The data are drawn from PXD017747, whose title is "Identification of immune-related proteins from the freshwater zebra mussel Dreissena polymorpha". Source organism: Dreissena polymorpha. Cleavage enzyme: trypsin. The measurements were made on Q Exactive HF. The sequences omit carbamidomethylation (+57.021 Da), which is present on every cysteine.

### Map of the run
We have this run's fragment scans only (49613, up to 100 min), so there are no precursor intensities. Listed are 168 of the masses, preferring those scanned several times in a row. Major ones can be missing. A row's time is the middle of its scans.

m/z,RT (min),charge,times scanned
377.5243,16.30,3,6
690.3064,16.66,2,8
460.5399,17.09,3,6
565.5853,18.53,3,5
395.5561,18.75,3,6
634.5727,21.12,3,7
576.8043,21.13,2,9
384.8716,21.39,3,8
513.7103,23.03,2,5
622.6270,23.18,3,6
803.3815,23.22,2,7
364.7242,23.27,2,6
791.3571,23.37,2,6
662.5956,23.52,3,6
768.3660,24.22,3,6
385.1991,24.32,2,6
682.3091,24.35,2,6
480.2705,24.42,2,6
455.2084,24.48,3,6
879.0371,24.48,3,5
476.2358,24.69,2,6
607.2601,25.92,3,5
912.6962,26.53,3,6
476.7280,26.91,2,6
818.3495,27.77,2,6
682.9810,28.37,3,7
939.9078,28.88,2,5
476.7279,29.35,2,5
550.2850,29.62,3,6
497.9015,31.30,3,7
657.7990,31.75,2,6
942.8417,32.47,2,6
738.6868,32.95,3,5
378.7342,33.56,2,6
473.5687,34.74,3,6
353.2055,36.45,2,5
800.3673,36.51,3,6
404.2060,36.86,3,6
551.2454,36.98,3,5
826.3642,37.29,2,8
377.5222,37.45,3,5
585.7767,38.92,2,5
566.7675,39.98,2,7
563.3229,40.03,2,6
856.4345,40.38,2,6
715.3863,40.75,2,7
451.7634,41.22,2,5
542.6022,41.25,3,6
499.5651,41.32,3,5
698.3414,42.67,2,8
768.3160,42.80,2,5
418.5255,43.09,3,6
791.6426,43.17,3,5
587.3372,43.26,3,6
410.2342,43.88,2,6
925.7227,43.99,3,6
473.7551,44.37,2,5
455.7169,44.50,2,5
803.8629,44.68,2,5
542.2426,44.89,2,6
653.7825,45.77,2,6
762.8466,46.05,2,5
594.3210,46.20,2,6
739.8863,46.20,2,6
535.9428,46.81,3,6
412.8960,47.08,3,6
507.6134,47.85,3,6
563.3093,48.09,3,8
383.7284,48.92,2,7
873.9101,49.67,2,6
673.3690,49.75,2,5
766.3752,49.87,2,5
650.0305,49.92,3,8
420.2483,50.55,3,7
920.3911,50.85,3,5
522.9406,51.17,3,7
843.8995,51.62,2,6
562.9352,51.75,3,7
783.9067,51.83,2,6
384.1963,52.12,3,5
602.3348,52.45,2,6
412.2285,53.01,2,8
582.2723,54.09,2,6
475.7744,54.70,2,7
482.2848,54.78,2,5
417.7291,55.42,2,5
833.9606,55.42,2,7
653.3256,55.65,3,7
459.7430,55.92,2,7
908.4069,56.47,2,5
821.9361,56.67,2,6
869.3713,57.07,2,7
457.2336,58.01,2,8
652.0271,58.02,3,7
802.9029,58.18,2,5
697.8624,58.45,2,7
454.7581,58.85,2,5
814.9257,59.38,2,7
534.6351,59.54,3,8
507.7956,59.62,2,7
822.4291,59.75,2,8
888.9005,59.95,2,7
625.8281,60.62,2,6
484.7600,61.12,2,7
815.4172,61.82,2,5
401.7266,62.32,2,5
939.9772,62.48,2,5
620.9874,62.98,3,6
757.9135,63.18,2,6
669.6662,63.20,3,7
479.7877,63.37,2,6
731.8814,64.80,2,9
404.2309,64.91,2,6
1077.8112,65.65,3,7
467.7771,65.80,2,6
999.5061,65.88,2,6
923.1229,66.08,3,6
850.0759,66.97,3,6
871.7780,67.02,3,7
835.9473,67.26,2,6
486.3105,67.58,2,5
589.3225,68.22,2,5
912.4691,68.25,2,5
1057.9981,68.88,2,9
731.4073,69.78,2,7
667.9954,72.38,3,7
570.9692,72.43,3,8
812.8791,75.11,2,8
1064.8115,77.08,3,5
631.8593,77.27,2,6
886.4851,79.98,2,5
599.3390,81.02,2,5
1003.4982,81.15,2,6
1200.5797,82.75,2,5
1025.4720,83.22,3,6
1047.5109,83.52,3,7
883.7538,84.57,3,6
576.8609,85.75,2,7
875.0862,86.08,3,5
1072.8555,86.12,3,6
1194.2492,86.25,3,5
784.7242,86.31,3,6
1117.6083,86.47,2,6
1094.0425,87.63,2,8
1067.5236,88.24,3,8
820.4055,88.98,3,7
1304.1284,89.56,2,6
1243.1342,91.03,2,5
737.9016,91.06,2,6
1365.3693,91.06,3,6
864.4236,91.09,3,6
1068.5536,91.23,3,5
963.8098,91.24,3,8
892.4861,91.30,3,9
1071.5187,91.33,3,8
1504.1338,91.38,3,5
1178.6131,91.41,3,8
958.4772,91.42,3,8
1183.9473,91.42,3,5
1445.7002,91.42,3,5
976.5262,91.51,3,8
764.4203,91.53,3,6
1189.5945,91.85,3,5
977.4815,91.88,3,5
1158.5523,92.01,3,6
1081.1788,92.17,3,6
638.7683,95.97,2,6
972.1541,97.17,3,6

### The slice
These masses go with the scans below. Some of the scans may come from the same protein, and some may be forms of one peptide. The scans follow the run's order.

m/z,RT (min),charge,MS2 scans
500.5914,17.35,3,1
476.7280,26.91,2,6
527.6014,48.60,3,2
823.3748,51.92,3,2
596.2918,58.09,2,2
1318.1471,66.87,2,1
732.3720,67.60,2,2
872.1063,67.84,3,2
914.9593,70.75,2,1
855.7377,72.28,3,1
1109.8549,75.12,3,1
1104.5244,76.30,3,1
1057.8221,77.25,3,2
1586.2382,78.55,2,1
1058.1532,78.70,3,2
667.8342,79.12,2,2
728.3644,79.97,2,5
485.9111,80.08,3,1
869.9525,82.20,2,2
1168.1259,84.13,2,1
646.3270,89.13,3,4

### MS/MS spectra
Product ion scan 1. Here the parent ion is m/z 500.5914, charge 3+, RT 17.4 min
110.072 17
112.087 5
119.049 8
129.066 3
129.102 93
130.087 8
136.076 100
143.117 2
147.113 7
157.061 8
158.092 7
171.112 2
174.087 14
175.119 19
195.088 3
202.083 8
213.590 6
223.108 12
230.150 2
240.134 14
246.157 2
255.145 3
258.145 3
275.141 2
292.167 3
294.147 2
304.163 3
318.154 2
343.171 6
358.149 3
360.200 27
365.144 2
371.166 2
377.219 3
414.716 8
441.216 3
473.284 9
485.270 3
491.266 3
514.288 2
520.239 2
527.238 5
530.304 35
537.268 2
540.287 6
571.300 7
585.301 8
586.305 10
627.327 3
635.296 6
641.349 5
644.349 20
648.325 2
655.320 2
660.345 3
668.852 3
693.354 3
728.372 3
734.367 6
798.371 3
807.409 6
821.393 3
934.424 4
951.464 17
Top hit: YKEKGSYNGLNAR
Estimated probability: 99%
From: Jacalin-type lectin domain-containing protein (DPMN_032081, A0A9D4M163)
Ions assigned:
immonium Y 136.076
y5 530.304
y3 360.200
y6 644.349
y1 175.119
y9 951.464
internal KE-H2O 240.134
y4 473.284
y1-NH3 158.092
y3-NH3 343.171
y10++ 540.287
y7 807.409
immonium R-NH3 112.087
y6-NH3 627.327
y12-NH3++ 660.345
internal KE 258.145
b2 292.167
y12++ 668.852
b6 693.354
internal GL-CO 143.117
internal GL 171.112
y2 246.157
internal KE-CO 230.150
b2-NH3 275.141
internal SYN 365.144

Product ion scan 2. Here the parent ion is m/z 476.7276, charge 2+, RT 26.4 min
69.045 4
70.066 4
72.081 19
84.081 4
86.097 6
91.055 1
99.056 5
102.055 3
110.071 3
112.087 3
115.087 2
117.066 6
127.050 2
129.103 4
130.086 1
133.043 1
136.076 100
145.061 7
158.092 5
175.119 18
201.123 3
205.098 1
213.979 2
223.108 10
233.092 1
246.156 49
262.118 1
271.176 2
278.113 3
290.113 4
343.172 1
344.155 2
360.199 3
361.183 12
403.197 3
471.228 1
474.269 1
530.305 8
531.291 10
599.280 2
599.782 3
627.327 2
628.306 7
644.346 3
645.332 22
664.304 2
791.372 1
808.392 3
Top hit: GSYNGLN[Deamidated]AR
Estimated probability: 99%
From: Jacalin-type lectin domain-containing protein (DPMN_032081, A0A9D4M163)
Ions assigned:
immonium Y 136.076
y2 246.156
y6 645.332
y1 175.119
y3 361.183
y5 531.291
b2 145.061
y6-NH3 628.306
immonium L/I 86.097
a2 117.066
y1-NH3 158.092
b3-H2O 290.113
immonium R-NH3 112.087
y7 808.392
internal YN 278.113
y3-NH3 344.155
b2-H2O 127.050
y7-NH3 791.372
y3-H2O 343.172
y4 474.269

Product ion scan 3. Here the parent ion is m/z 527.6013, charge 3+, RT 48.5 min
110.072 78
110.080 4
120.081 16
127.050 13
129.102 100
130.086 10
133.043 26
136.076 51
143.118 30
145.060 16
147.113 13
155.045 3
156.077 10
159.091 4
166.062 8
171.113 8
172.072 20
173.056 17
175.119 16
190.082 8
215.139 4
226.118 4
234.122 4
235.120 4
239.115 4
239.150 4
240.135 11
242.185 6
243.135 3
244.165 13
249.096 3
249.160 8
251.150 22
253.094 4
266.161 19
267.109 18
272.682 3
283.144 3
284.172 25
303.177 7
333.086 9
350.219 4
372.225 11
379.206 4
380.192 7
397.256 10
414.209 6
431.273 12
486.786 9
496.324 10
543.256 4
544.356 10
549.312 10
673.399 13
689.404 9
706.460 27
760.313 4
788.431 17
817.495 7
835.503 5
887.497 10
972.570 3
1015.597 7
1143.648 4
Top hit: DGCYLHEPLVLHK
Estimated probability: 99%
From: KY-like immunoglobulin-like domain-containing protein (DPMN_098605, A0A9D4LCH7)
Ions assigned:
y1-H2O 129.102
immonium H 110.072
immonium Y 136.076
y6 706.460
immonium C(cam) 133.043
y2 284.172
y2-H2O 266.161
b2 173.056
a2 145.060
y1 147.113
y4 496.324
y1-NH3 130.086
y3 397.256
b3 333.086
y8++ 486.786
internal LHE 380.192
y7-H2O 817.495
y7 835.503
internal YLHE 543.256
internal VLH 350.219
b2-H2O 155.045
y8 972.570

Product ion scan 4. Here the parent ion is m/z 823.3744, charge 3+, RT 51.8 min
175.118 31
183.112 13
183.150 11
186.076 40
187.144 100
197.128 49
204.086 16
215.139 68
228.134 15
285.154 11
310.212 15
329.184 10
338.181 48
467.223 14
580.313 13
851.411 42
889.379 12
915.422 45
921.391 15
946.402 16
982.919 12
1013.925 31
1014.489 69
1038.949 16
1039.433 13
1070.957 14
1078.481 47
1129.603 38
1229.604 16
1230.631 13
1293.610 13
Top hit: ITLNANCGSDESKYSTM[Oxidation]LEYR
Estimated probability: 99%
From: KY-like immunoglobulin-like domain-containing protein (DPMN_098605, A0A9D4LCH7)
Ions assigned:
a2 187.144
y8-CH4SO 1014.489
b2 215.139
b2-H2O 197.128
y2 338.181
y8 1078.481
y7 915.422
y1 175.118
y17++ 1013.925
y18-CH4SO++ 1038.949
internal LN 228.134
y15++ 921.391
b3-H2O 310.212
y3 467.223
y18++ 1070.957
y4 580.313
y10 1293.610

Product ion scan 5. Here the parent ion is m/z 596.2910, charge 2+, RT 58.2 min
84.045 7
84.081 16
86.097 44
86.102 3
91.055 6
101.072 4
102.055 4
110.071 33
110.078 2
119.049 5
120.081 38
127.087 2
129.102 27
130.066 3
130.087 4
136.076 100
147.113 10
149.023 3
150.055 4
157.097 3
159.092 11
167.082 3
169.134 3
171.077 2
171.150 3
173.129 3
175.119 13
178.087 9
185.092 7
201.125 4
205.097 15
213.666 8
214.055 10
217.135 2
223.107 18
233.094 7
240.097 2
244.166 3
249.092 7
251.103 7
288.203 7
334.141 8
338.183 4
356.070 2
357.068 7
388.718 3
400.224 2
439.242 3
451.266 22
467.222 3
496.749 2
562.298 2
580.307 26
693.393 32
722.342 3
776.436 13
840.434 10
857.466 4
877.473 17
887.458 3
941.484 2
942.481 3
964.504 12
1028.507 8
Top hit: YSTM[Oxidation]LEYRL
Estimated probability: 99%
From: KY-like immunoglobulin-like domain-containing protein (DPMN_098605, A0A9D4LCH7)
Ions assigned:
immonium Y 136.076
immonium L/I 86.097
y5 693.393
y4 580.307
y3 451.266
a2 223.107
y7-CH4SO 877.473
y6-CH4SO 776.436
y8-CH4SO 964.504
y6 840.434
b3-H2O 334.141
y8 1028.507
b2-H2O 233.094
b2 251.103
y2 288.203
immonium E-H2O 84.045
internal TM[Oxidation] 249.092
immonium E 102.055
y4-H2O 562.298
y7 941.484

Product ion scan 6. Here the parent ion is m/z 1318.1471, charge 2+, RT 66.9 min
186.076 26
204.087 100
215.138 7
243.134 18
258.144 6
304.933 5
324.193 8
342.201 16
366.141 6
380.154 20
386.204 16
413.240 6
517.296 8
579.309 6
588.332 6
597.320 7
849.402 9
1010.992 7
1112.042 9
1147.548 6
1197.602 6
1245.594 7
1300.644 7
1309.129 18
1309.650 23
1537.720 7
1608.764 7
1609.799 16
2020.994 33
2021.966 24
Top hit: not identified

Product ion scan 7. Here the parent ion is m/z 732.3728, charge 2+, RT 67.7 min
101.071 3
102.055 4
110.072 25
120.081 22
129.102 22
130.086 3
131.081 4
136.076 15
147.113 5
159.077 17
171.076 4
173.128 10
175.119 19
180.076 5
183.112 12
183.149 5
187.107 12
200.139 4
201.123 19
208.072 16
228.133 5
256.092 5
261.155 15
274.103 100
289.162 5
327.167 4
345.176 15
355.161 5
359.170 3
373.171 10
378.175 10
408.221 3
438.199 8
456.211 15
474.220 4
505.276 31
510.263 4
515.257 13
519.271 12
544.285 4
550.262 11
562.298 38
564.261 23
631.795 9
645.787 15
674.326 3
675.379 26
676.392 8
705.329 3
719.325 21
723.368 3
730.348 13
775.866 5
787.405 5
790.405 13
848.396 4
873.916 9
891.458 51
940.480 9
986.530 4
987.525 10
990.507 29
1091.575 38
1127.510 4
Top hit: TGN[Deamidated]VTVTDLGPFGGK
Estimated probability: 99%
From: Jacalin-type lectin domain-containing protein (DPMN_032081, A0A9D4M163)
Ions assigned:
b3 274.103
y9 891.458
y6 562.298
y11 1091.575
y5 505.276
y10 990.507
y7 675.379
y1-H2O 129.102
immonium F 120.081
internal VT 201.123
b2 159.077
b5-H2O 456.211
y3 261.155
a4 345.176
y8 790.405
internal VT-H2O 183.112
y2-NH3 187.107
internal VT-CO 173.128
b4 373.171
b3-H2O 256.092
b4-H2O 355.161
y1 147.113
a2 131.081
b5 474.220
b7 674.326
precursor-H2O++ 723.368
internal GPFG 359.170
y1-NH3 130.086
y4 408.221

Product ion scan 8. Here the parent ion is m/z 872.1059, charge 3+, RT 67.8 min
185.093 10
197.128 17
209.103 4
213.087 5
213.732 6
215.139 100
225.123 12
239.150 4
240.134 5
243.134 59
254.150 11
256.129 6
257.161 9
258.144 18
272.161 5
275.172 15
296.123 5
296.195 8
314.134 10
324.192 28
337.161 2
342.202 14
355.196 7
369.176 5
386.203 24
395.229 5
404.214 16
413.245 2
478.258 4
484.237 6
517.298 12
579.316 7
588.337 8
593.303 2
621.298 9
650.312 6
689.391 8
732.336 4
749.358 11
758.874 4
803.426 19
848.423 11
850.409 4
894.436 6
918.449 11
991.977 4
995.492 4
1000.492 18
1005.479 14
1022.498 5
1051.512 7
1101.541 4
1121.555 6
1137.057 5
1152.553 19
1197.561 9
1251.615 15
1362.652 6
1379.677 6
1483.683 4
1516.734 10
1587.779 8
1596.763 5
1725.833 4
Top hit: EIVATTPDTVAHQVFSN[Deamidated]NTAIEQK
Estimated probability: 95%
From: Jacalin-type lectin domain-containing protein (DPMN_032081, A0A9D4M163)
Ions assigned:
a2 215.139
b2 243.134
b3-H2O 324.192
y3-H2O 386.203
y7 803.426
y10 1152.553
y2-NH3 258.144
y18++ 1000.492
y3 404.214
y11 1251.615
y2 275.172
b3 342.202
y9 1005.479
y4 517.298
b2-H2O 225.123
y8 918.449
internal VAT-H2O 254.150
y13 1516.734
internal TPD 314.134
internal PD-CO 185.093
y2-H2O 257.161
internal PDTVAH 621.298
y5 588.337
y6 689.391
y14 1587.779
y12 1379.677
internal PDTVA 484.237
y16++ 894.436
y12-NH3 1362.652
internal VAT 272.161
internal TPD-H2O 296.123
b4-H2O 395.229
y21++ 1137.057
internal PD 213.087
y18-NH3++ 991.977
internal AH 209.103
y13++ 758.874
y20++ 1101.541
b4 413.245
internal AHQ 337.161

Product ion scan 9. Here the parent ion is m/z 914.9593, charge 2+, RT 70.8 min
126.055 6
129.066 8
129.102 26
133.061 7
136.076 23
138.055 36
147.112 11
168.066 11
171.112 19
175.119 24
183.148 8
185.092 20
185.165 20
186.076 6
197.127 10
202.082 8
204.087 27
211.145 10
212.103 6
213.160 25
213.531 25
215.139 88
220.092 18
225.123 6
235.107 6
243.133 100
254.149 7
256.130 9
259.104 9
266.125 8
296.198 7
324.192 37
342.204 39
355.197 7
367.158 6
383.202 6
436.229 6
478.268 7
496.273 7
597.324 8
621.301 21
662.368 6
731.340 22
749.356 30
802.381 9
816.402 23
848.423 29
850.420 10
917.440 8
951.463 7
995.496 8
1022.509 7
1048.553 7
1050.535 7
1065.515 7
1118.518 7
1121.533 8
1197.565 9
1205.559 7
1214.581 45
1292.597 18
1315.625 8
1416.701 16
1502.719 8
Against scan 8, this peptide measures about 785.39 Da lighter. The peaks in common include that scan's b2 and b3. Shifted by that mass: that scan's y8 to 133.061 (y1 here), y9 to 220.092 (y2 here), y10 to 367.158 (y3 here), y13 to 731.340 (y6 here), y14 to 802.381 (y7 here).
Top hit: EIVATTPDTVAHQVFSN
Estimated probability: 99%
From: Jacalin-type lectin domain-containing protein (DPMN_032081, A0A9D4M163)
Ions assigned:
b2 243.133
a2 215.139
y11 1214.581
b3 342.204
b3-H2O 324.192
internal IV 213.160
y6 731.340
internal PDTVAH 621.301
internal IV-CO 185.165
internal VA 171.112
y2 220.092
y16++ 850.420
y7 802.381
y11-NH3 1197.565
y12 1315.625
internal HQ 266.125
y2-H2O 202.082
b6-H2O 597.324
b5-H2O 496.273
y1 133.061
internal VAHQ 436.229
internal FS 235.107
b2-H2O 225.123
y3 367.158

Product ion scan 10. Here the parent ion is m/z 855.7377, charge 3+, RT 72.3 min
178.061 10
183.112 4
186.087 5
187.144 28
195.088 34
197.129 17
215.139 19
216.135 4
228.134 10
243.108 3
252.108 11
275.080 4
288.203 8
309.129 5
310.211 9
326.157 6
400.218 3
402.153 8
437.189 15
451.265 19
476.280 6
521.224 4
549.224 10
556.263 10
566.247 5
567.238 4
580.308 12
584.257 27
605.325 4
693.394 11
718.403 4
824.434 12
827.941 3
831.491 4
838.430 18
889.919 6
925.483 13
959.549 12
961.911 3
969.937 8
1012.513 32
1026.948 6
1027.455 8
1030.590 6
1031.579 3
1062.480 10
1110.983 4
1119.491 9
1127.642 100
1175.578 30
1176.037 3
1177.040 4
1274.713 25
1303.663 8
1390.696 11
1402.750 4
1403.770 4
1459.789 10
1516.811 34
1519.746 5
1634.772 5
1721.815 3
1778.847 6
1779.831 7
Compared with scan 4, this peptide measures about 97.09 Da heavier. The peaks in common include that scan's b2. Shifted by that mass, divided by the ion's charge: scan 4's y7 to 1012.513 (y8 here), y8 to 1175.578 (y9 here), y10 to 1390.696 (y11 here), y15++ to 969.937 (y16++ here), y17++ to 1062.480 (y18++ here).
Top hit: ITLNANCGSDESKYSTMLEYRL
Estimated probability: 99%
From: KY-like immunoglobulin-like domain-containing protein (DPMN_098605, A0A9D4LCH7)
Ions assigned:
y8 1012.513
y9 1175.578
a2 187.144
b2 215.139
y3 451.265
b2-H2O 197.129
y7 925.483
y4 580.308
y6 824.434
y5 693.394
y11 1390.696
y18++ 1062.480
y19++ 1119.491
b3-H2O 310.211
y10 1303.663
y17++ iso1 1027.455
y2 288.203
y16++ 969.937
y15++ 889.919
y15 1778.847
y17++ 1026.948
y12 1519.746
y13 1634.772
y19-NH3++ 1110.983
y20++ 1176.037
internal TLNA 400.218
y14 1721.815

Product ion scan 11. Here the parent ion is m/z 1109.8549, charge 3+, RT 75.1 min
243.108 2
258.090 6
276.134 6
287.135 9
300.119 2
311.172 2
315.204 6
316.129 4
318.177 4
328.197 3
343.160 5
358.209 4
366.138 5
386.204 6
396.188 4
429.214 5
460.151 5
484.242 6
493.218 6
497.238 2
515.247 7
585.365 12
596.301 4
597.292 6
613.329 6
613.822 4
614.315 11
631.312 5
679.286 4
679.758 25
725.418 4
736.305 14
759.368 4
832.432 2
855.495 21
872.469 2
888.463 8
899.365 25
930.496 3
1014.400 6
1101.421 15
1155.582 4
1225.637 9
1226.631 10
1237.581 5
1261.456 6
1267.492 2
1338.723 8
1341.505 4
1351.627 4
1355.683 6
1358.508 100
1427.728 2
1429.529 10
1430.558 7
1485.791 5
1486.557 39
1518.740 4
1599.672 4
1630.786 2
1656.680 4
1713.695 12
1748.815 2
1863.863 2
Top hit: TANVEVKIPDSALFQGGIGAPCSDYGGECSAR as its M+1 isotope
Estimated probability: 90%
From: Apple domain-containing protein (DPMN_077637, A0A9D3YR08)
Ions assigned:
y12 1358.508
y14 1486.557
y8 899.365
y12++ 679.758
b8 855.495
y10 1101.421
y7 736.305
y17 1713.695
b6 614.315
y13 1429.529
b12 iso1 1226.631
b12 1225.637
b3 287.135
b13 1338.723
b5 515.247
y4 493.218
internal PDSAL 484.242
b4 386.204
y11 1261.456
b6-NH3 597.292
y9 1014.400
b12++ 613.329
internal FQ 276.134
internal PC 258.090
internal PCSD 460.151
b14 1485.791
internal NVE 343.160
internal PDSALF 631.312
a4 358.209
b6-H2O 596.301
y16 1656.680
y6 679.286
y15 1599.672
internal PDS 300.119
internal QGG 243.108
b5-H2O 497.238

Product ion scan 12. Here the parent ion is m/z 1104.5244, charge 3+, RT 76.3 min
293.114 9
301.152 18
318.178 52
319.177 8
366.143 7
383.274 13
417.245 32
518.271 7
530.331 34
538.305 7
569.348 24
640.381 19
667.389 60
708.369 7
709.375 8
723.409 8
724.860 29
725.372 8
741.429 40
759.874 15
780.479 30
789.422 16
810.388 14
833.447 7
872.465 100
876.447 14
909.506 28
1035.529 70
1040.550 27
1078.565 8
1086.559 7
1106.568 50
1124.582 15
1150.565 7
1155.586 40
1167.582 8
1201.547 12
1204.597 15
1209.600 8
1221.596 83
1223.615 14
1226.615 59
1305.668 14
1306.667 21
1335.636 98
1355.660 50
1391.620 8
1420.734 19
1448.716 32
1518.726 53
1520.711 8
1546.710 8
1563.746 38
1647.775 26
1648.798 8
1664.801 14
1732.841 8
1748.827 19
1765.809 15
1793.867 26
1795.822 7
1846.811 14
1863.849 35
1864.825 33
Top hit: RILGEATMYADNIDTEYEADMELHLVNGK
Estimated probability: 99%
From: Jacalin-type lectin domain-containing protein (DPMN_032081, A0A9D4M163)
Ions assigned:
b8 872.465
b12 1335.636
b11 1221.596
b9 1035.529
y6 667.389
y11 1226.615
y13 1518.726
y3 318.178
y12 1355.660
b10 1106.568
y10 1155.586
b7 741.429
b14 1563.746
y16 1863.849
y5 530.331
b13 1448.716
y4 417.245
y7 780.479
b13++ 724.860
y8 909.506
y9 1040.550
b16 1793.867
y14 1647.775
b5 569.348
y15 1748.827
b6 640.381
a13 1420.734
y3-NH3 301.152
y13++ 759.874
y16-NH3 1846.811
b15 1664.801
b3 383.274
internal EY 293.114
b14-NH3 1546.710
y11-NH3 1209.600
b24++ 1391.620
b7-H2O 723.409
b9++ 518.271

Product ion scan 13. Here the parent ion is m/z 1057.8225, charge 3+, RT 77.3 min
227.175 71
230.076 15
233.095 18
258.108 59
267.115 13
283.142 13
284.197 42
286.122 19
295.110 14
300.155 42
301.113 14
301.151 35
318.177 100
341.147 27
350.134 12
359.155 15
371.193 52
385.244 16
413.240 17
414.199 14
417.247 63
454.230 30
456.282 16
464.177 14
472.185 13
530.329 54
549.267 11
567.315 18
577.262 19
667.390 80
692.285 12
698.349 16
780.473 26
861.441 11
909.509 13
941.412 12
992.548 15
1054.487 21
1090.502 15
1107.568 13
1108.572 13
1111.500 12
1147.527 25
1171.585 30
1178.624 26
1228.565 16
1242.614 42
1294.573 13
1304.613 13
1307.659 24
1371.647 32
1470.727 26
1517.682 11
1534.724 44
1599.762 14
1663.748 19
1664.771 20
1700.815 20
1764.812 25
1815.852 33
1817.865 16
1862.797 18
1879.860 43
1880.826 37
Relative to scan 12, the neutral mass is about 140.11 Da lighter. Recurring here: scan 12's y3, y4, y5, y6, y7 and y8.
Top hit: ILGEATMYADNIDTEYEADM[Oxidation]ELHLVNGK
Estimated probability: 99%
From: Jacalin-type lectin domain-containing protein (DPMN_032081, A0A9D4M163)
Ions assigned:
y3 318.177
y6 667.390
b2 227.175
y4 417.247
internal GEA 258.108
y5 530.329
internal LGEA 371.193
y13 1534.724
internal LGE 300.155
b3 284.197
y11 1242.614
y3-NH3 301.151
y16-CH4SO 1815.852
y12 1371.647
y10 1171.585
y13-CH4SO 1470.727
y7 780.473
y11-CH4SO 1178.624
y15 1764.812
y12-CH4SO 1307.659
y15-CH4SO 1700.815
internal TM 233.095
y16-NH3 1862.797
b6-H2O 567.315
b4 413.240
a4 385.244
b7-H2O 698.349
y9-CH4SO 992.548
internal GEAT 359.155
internal DN 230.076
internal ADN 301.113
internal YADN 464.177
y14-CH4SO 1599.762
internal MY 295.110
internal ADNI 414.199
y8 909.509
internal MY-CO 267.115
internal YAD 350.134
y19++ 1111.500
y13-NH3 1517.682

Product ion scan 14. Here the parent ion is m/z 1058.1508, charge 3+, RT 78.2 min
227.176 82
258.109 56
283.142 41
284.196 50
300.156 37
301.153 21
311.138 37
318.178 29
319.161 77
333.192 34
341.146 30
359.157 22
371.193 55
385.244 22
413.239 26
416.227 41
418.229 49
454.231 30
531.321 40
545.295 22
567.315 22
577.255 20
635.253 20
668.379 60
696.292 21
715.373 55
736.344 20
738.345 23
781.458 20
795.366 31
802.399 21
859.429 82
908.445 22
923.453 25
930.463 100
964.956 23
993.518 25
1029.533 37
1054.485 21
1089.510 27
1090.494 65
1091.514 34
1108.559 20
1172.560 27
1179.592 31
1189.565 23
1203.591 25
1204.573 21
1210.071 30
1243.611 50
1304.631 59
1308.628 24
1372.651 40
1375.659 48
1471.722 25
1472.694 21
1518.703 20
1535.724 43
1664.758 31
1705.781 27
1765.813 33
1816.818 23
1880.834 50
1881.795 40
Against scan 13, the neutral mass is about 0.98 Da heavier. Recurring here: that scan's b2, b3 and b4. Shifted by that mass: that scan's y3 to 319.161, y4 to 418.229, y5 to 531.321, y6 to 668.379, y7 to 781.458.
Top hit: ILGEATMYADNIDTEYEADM[Oxidation]ELHLVN[Deamidated]GK
Estimated probability: 90%
From: Jacalin-type lectin domain-containing protein (DPMN_032081, A0A9D4M163)
Ions assigned:
b2 227.176
y3 319.161
y6 668.379
internal GEA 258.109
internal LGEA 371.193
b3 284.196
y16 1880.834
y11 1243.611
y4 418.229
y13 1535.724
y5 531.321
y12 1372.651
internal LGE 300.156
y15 1765.813
y14 1664.758
y10 1172.560
b4 413.239
y13-CH4SO 1471.722
b6-H2O 567.315
a4 385.244
internal GEAT 359.157
y3-H2O 301.153
y18++ 1054.485
y13-NH3 1518.703
y7 781.458

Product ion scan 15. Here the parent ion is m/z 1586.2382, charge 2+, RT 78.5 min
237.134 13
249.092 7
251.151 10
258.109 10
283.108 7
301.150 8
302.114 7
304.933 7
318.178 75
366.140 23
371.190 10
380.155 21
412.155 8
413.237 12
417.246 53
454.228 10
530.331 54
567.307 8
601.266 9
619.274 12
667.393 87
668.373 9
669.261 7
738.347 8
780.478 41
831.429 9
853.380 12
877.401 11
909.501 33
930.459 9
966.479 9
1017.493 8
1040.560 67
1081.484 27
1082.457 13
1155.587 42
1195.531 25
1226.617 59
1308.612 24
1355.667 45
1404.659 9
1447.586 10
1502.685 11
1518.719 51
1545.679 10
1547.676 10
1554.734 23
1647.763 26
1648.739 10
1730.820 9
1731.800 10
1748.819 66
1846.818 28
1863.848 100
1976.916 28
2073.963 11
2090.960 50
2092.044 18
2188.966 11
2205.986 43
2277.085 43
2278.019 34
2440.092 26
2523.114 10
The same neutral mass as scan 13, at another charge. A modification may sit on another residue here, which would move the fragments between the two sites. The peaks in common include that scan's b4, y3, y4, y5, y6, y7 and y8.
Top hit: ILGEATM[Oxidation]YADNIDTEYEADMELHLVNGK
Estimated probability: 90%
From: Jacalin-type lectin domain-containing protein (DPMN_032081, A0A9D4M163)
Ions assigned:
y16 1863.848
y6 667.393
y3 318.178
y9 1040.560
y15 1748.819
y11 1226.617
y5 530.331
y4 417.246
y13 1518.719
y18 2090.960
y12 1355.667
y19 2205.986
y10 1155.587
y7 780.478
y8 909.501
y16-NH3 1846.818
y17 1976.916
b10 1081.484
y14 1647.763
y21 2440.092
b11 1195.531
b12 1308.612
b4 413.237
y19-NH3 2188.966
y18-NH3 2073.963
b8-H2O 877.401
internal GEA 258.109
internal LH 251.151
y15-NH3 1731.800
internal LGEA 371.190
y15-H2O 1730.820
b8-CH4SO 831.429
b9 966.479
b10-CH4SO 1017.493
internal TM[Oxidation]Y 412.155
b6-H2O 567.307
y3-NH3 301.150
internal TM[Oxidation] 249.092

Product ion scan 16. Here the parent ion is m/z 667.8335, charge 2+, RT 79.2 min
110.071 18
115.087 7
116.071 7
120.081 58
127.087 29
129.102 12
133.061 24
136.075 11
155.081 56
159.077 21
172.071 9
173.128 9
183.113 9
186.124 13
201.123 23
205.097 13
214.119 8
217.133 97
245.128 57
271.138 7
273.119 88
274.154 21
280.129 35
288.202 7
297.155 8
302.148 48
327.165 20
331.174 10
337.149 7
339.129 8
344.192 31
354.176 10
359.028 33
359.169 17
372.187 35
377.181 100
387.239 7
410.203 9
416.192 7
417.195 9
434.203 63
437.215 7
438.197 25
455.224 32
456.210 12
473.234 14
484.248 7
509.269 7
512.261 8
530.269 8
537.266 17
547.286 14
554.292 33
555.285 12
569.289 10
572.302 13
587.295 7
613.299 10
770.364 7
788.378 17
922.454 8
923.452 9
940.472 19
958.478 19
Top hit: TGNVTVTDLGPFGG
Estimated probability: 99%
From: Jacalin-type lectin domain-containing protein (DPMN_032081, A0A9D4M163)
Ions assigned:
y4 377.181
internal PF-CO 217.133
b3 273.119
y5 434.203
immonium F 120.081
internal PF 245.128
internal GP 155.081
internal GPF 302.148
y3 280.129
b4 372.187
b6-H2O 554.292
b5-H2O 455.224
a4 344.192
internal GP-CO 127.087
y2 133.061
internal VT 201.123
b2 159.077
b10 958.478
b10-H2O 940.472
b8 788.378
y4-H2O 359.169
y6 547.286
b5 473.234
internal NV-CO 186.124
b6 572.302
internal FG 205.097
b5-NH3 456.210
b4-H2O 354.176
internal VT-CO 173.128
internal GN 172.071
internal TVTD 417.195
internal VT-H2O 183.113
internal NV 214.119
internal GNV 271.138
b8-H2O 770.364

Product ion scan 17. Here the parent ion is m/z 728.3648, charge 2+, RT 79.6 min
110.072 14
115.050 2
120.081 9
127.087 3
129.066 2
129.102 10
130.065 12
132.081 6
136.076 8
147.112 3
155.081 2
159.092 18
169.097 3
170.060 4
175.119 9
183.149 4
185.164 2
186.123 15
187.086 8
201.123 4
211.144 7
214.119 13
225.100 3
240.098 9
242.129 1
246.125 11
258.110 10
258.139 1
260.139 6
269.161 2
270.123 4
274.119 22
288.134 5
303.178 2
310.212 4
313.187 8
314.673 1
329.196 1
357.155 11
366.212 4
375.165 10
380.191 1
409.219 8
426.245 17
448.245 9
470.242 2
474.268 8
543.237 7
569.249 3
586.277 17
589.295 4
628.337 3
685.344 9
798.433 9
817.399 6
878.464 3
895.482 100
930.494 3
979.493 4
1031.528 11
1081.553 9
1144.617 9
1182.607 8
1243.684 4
Top hit: SWTWPLVCPPGR
Estimated probability: 99%
From: Jacalin-type lectin domain-containing protein (DPMN_032081, A0A9D4M163)
Ions assigned:
y8 895.482
b2 274.119
immonium W 159.092
y5 586.277
y4 426.245
b3-H2O 357.155
a2 246.125
b3 375.165
y6 685.344
y9 1081.553
y8++ 448.245
y1 175.119
y7 798.433
y4-NH3 409.219
y10 1182.607
b4-H2O 543.237
internal PL 211.144
internal WT-CO 260.139
internal WT 288.134
internal PL-CO 183.149
internal WT-H2O 270.123
internal PLV 310.212
y5-NH3 569.249
y8-NH3 878.464
internal PG-CO 127.087
internal PG 155.081
internal PLVC 470.242
y3 329.196

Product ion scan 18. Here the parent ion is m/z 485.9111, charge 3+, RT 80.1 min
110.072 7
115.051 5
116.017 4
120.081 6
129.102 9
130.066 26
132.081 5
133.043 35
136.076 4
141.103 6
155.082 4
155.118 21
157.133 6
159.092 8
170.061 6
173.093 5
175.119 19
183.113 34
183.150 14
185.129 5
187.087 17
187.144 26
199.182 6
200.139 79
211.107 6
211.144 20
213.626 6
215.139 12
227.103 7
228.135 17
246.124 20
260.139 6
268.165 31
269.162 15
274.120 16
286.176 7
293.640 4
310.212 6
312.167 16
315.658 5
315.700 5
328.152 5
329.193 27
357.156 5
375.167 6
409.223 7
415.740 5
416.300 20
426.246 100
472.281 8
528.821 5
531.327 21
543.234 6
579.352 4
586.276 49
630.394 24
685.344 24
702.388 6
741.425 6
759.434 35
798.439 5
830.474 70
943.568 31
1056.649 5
Same neutral mass as scan 17, at another charge. The peaks in common include that scan's b2, b3, y1, y3, y4, y5, y6 and y7.
Top hit: SWTWPLVCPPGR
Estimated probability: 99%
From: Jacalin-type lectin domain-containing protein (DPMN_032081, A0A9D4M163)
Ions assigned:
y4 426.246
y5 586.276
immonium C(cam) 133.043
y3 329.193
y6 685.344
a2 246.124
y1 175.119
b2 274.120
y3-NH3 312.167
immonium W 159.092
y4-NH3 409.223
internal PLV 310.212
y4++ 213.626
b4-H2O 543.234
b3 375.167
b3-H2O 357.156
y7 798.439
y5++ 293.640

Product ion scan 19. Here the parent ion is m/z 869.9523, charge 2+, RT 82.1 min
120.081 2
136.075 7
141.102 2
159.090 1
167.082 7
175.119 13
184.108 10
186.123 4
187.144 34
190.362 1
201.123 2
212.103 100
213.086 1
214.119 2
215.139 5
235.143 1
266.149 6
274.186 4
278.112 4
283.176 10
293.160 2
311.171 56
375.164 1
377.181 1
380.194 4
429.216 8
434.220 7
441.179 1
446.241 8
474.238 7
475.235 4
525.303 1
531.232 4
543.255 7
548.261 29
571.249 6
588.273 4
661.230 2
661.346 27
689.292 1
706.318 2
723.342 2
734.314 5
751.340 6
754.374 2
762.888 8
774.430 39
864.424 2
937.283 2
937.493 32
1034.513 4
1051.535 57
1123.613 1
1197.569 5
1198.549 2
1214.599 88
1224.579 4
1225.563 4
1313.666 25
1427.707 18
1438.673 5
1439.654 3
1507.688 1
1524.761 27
Top hit: TLPNVYNYLINCVR
Estimated probability: 99%
From: KY-like immunoglobulin-like domain-containing protein (DPMN_098605, A0A9D4LCH7)
Ions assigned:
internal PN 212.103
y9 1214.599
y8 1051.535
internal PNV 311.171
y6 774.430
a2 187.144
y7 937.493
y4 548.261
y12 1524.761
y5 661.346
y10 1313.666
y11 1427.707
y1 175.119
internal PN-CO 184.108
y12++ 762.888
y3 434.220
immonium Y 136.075
internal PNVY 474.238
internal PNVYNY 751.340
b2 215.139
y9-NH3 1197.569
internal YN 278.112
y8-NH3 1034.513
y4-NH3 531.232
internal NV-CO 186.123
y2 274.186
internal NV 214.119
y12-NH3++ 754.374
internal YNY 441.179
internal NVY 377.181
b5 525.303

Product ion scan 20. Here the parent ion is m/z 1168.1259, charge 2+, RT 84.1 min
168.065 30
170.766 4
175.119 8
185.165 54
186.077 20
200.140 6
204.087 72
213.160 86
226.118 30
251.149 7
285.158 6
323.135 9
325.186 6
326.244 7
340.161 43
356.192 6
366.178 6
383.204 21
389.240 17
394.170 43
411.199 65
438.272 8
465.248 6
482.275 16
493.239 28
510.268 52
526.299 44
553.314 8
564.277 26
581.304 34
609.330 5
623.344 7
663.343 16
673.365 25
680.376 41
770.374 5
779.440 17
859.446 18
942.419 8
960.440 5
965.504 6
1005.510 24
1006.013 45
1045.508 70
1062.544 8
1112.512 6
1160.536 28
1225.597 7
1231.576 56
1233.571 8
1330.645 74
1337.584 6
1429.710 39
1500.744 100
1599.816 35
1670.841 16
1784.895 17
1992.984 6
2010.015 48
Top hit: VIIPGANAVAVVADGEWFHLEK
Estimated probability: 99%
From: KY-like immunoglobulin-like domain-containing protein (DPMN_098605, A0A9D4LCH7)
Ions assigned:
y13 1500.744
b2 213.160
y11 1330.645
y8 1045.508
internal PGANA 411.199
y10 1231.576
a2 185.165
internal PGANAV 510.268
y19 2010.015
y19++ iso1 1006.013
y4 526.299
internal PGAN 340.161
y12 1429.710
y14 1599.816
internal PGA 226.118
y9 1160.536
y5 673.365
y19++ 1005.510
y6 859.446
y16 1784.895
y3 389.240
y15 1670.841
internal HL 251.149
b3 326.244
b19-NH3++ 965.504
y19-NH3 1992.984
internal NAV 285.158
internal ANAV 356.192

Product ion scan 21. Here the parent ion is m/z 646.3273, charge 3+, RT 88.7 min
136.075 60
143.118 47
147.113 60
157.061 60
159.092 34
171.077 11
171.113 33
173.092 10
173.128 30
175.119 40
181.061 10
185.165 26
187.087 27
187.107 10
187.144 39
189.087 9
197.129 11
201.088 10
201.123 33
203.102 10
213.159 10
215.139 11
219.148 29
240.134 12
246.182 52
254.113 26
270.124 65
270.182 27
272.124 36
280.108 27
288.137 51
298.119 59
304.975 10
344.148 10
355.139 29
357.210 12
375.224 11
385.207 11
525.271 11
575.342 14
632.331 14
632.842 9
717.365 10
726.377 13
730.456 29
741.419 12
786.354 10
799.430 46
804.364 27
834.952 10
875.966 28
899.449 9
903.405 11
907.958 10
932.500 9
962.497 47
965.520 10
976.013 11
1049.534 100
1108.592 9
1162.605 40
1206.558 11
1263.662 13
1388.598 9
Top hit: EWGLSTTLSYSHTVEVK
Estimated probability: 99%
From: Jacalin-type lectin domain-containing protein (DPMN_032081, A0A9D4M163)
Ions assigned:
y9 1049.534
y1 147.113
immonium Y 136.075
b2-H2O 298.119
y2 246.182
a2 288.137
internal GL-CO 143.118
y8 962.497
y7 799.430
y10 1162.605
internal TL-CO 187.144
immonium W 159.092
internal GL 171.113
internal LS 201.123
internal LS-CO 173.128
b3-H2O 355.139
y11++ 632.331
y5 575.342
y11 1263.662
y13++ 726.377
y3-H2O 357.210
y3 375.224
internal TL 215.139
internal ST-H2O 171.077
internal TL-H2O 197.129
y9++ 525.271
internal TT 203.102
y13-H2O++ 717.365
internal ST 189.087

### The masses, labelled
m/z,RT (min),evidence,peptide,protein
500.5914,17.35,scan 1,YKEKGSYNGLNAR,Jacalin-type lectin domain-containing protein (A0A9D4M163)
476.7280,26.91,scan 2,GSYNGLN[Deamidated]AR,Jacalin-type lectin domain-containing protein (A0A9D4M163)
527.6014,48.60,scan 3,DGCYLHEPLVLHK,KY-like immunoglobulin-like domain-containing protein (A0A9D4LCH7)
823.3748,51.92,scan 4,ITLNANCGSDESKYSTM[Oxidation]LEYR,KY-like immunoglobulin-like domain-containing protein (A0A9D4LCH7)
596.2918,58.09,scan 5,YSTM[Oxidation]LEYRL,KY-like immunoglobulin-like domain-containing protein (A0A9D4LCH7)
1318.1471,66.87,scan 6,no label,-
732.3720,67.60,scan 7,TGN[Deamidated]VTVTDLGPFGGK,Jacalin-type lectin domain-containing protein (A0A9D4M163)
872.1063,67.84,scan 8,EIVATTPDTVAHQVFSN[Deamidated]NTAIEQK,Jacalin-type lectin domain-containing protein (A0A9D4M163)
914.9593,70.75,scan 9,EIVATTPDTVAHQVFSN,Jacalin-type lectin domain-containing protein (A0A9D4M163)
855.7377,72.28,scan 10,ITLNANCGSDESKYSTMLEYRL,KY-like immunoglobulin-like domain-containing protein (A0A9D4LCH7)
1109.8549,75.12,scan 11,TANVEVKIPDSALFQGGIGAPCSDYGGECSAR as its M+1 isotope,Apple domain-containing protein (A0A9D3YR08)
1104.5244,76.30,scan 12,RILGEATMYADNIDTEYEADMELHLVNGK,Jacalin-type lectin domain-containing protein (A0A9D4M163)
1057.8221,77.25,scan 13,ILGEATMYADNIDTEYEADM[Oxidation]ELHLVNGK,Jacalin-type lectin domain-containing protein (A0A9D4M163)
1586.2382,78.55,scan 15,ILGEATM[Oxidation]YADNIDTEYEADMELHLVNGK,Jacalin-type lectin domain-containing protein (A0A9D4M163)
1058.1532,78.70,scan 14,ILGEATMYADNIDTEYEADM[Oxidation]ELHLVN[Deamidated]GK,Jacalin-type lectin domain-containing protein (A0A9D4M163)
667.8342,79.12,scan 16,TGNVTVTDLGPFGG,Jacalin-type lectin domain-containing protein (A0A9D4M163)
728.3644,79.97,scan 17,SWTWPLVCPPGR,Jacalin-type lectin domain-containing protein (A0A9D4M163)
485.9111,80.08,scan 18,SWTWPLVCPPGR,Jacalin-type lectin domain-containing protein (A0A9D4M163)
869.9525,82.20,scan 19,TLPNVYNYLINCVR,KY-like immunoglobulin-like domain-containing protein (A0A9D4LCH7)
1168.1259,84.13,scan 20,VIIPGANAVAVVADGEWFHLEK,KY-like immunoglobulin-like domain-containing protein (A0A9D4LCH7)
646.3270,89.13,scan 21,EWGLSTTLSYSHTVEVK,Jacalin-type lectin domain-containing protein (A0A9D4M163)

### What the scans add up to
- Scans 1, 2, 7, 8, 9, 12, 13, 14, 15, 16, 17, 18 and 21: 10 peptides of Jacalin-type lectin domain-containing protein (DPMN_032081, A0A9D4M163). These scans cover residues 207-230, 244-260, 294-334 and 338-365 of its 365 residues.
- Scans 3, 4, 5, 10, 19 and 20: 6 peptides of KY-like immunoglobulin-like domain-containing protein (DPMN_098605, A0A9D4LCH7). These scans cover residues 105-118, 135-147, 158-179 and 200-221 of its 221 residues.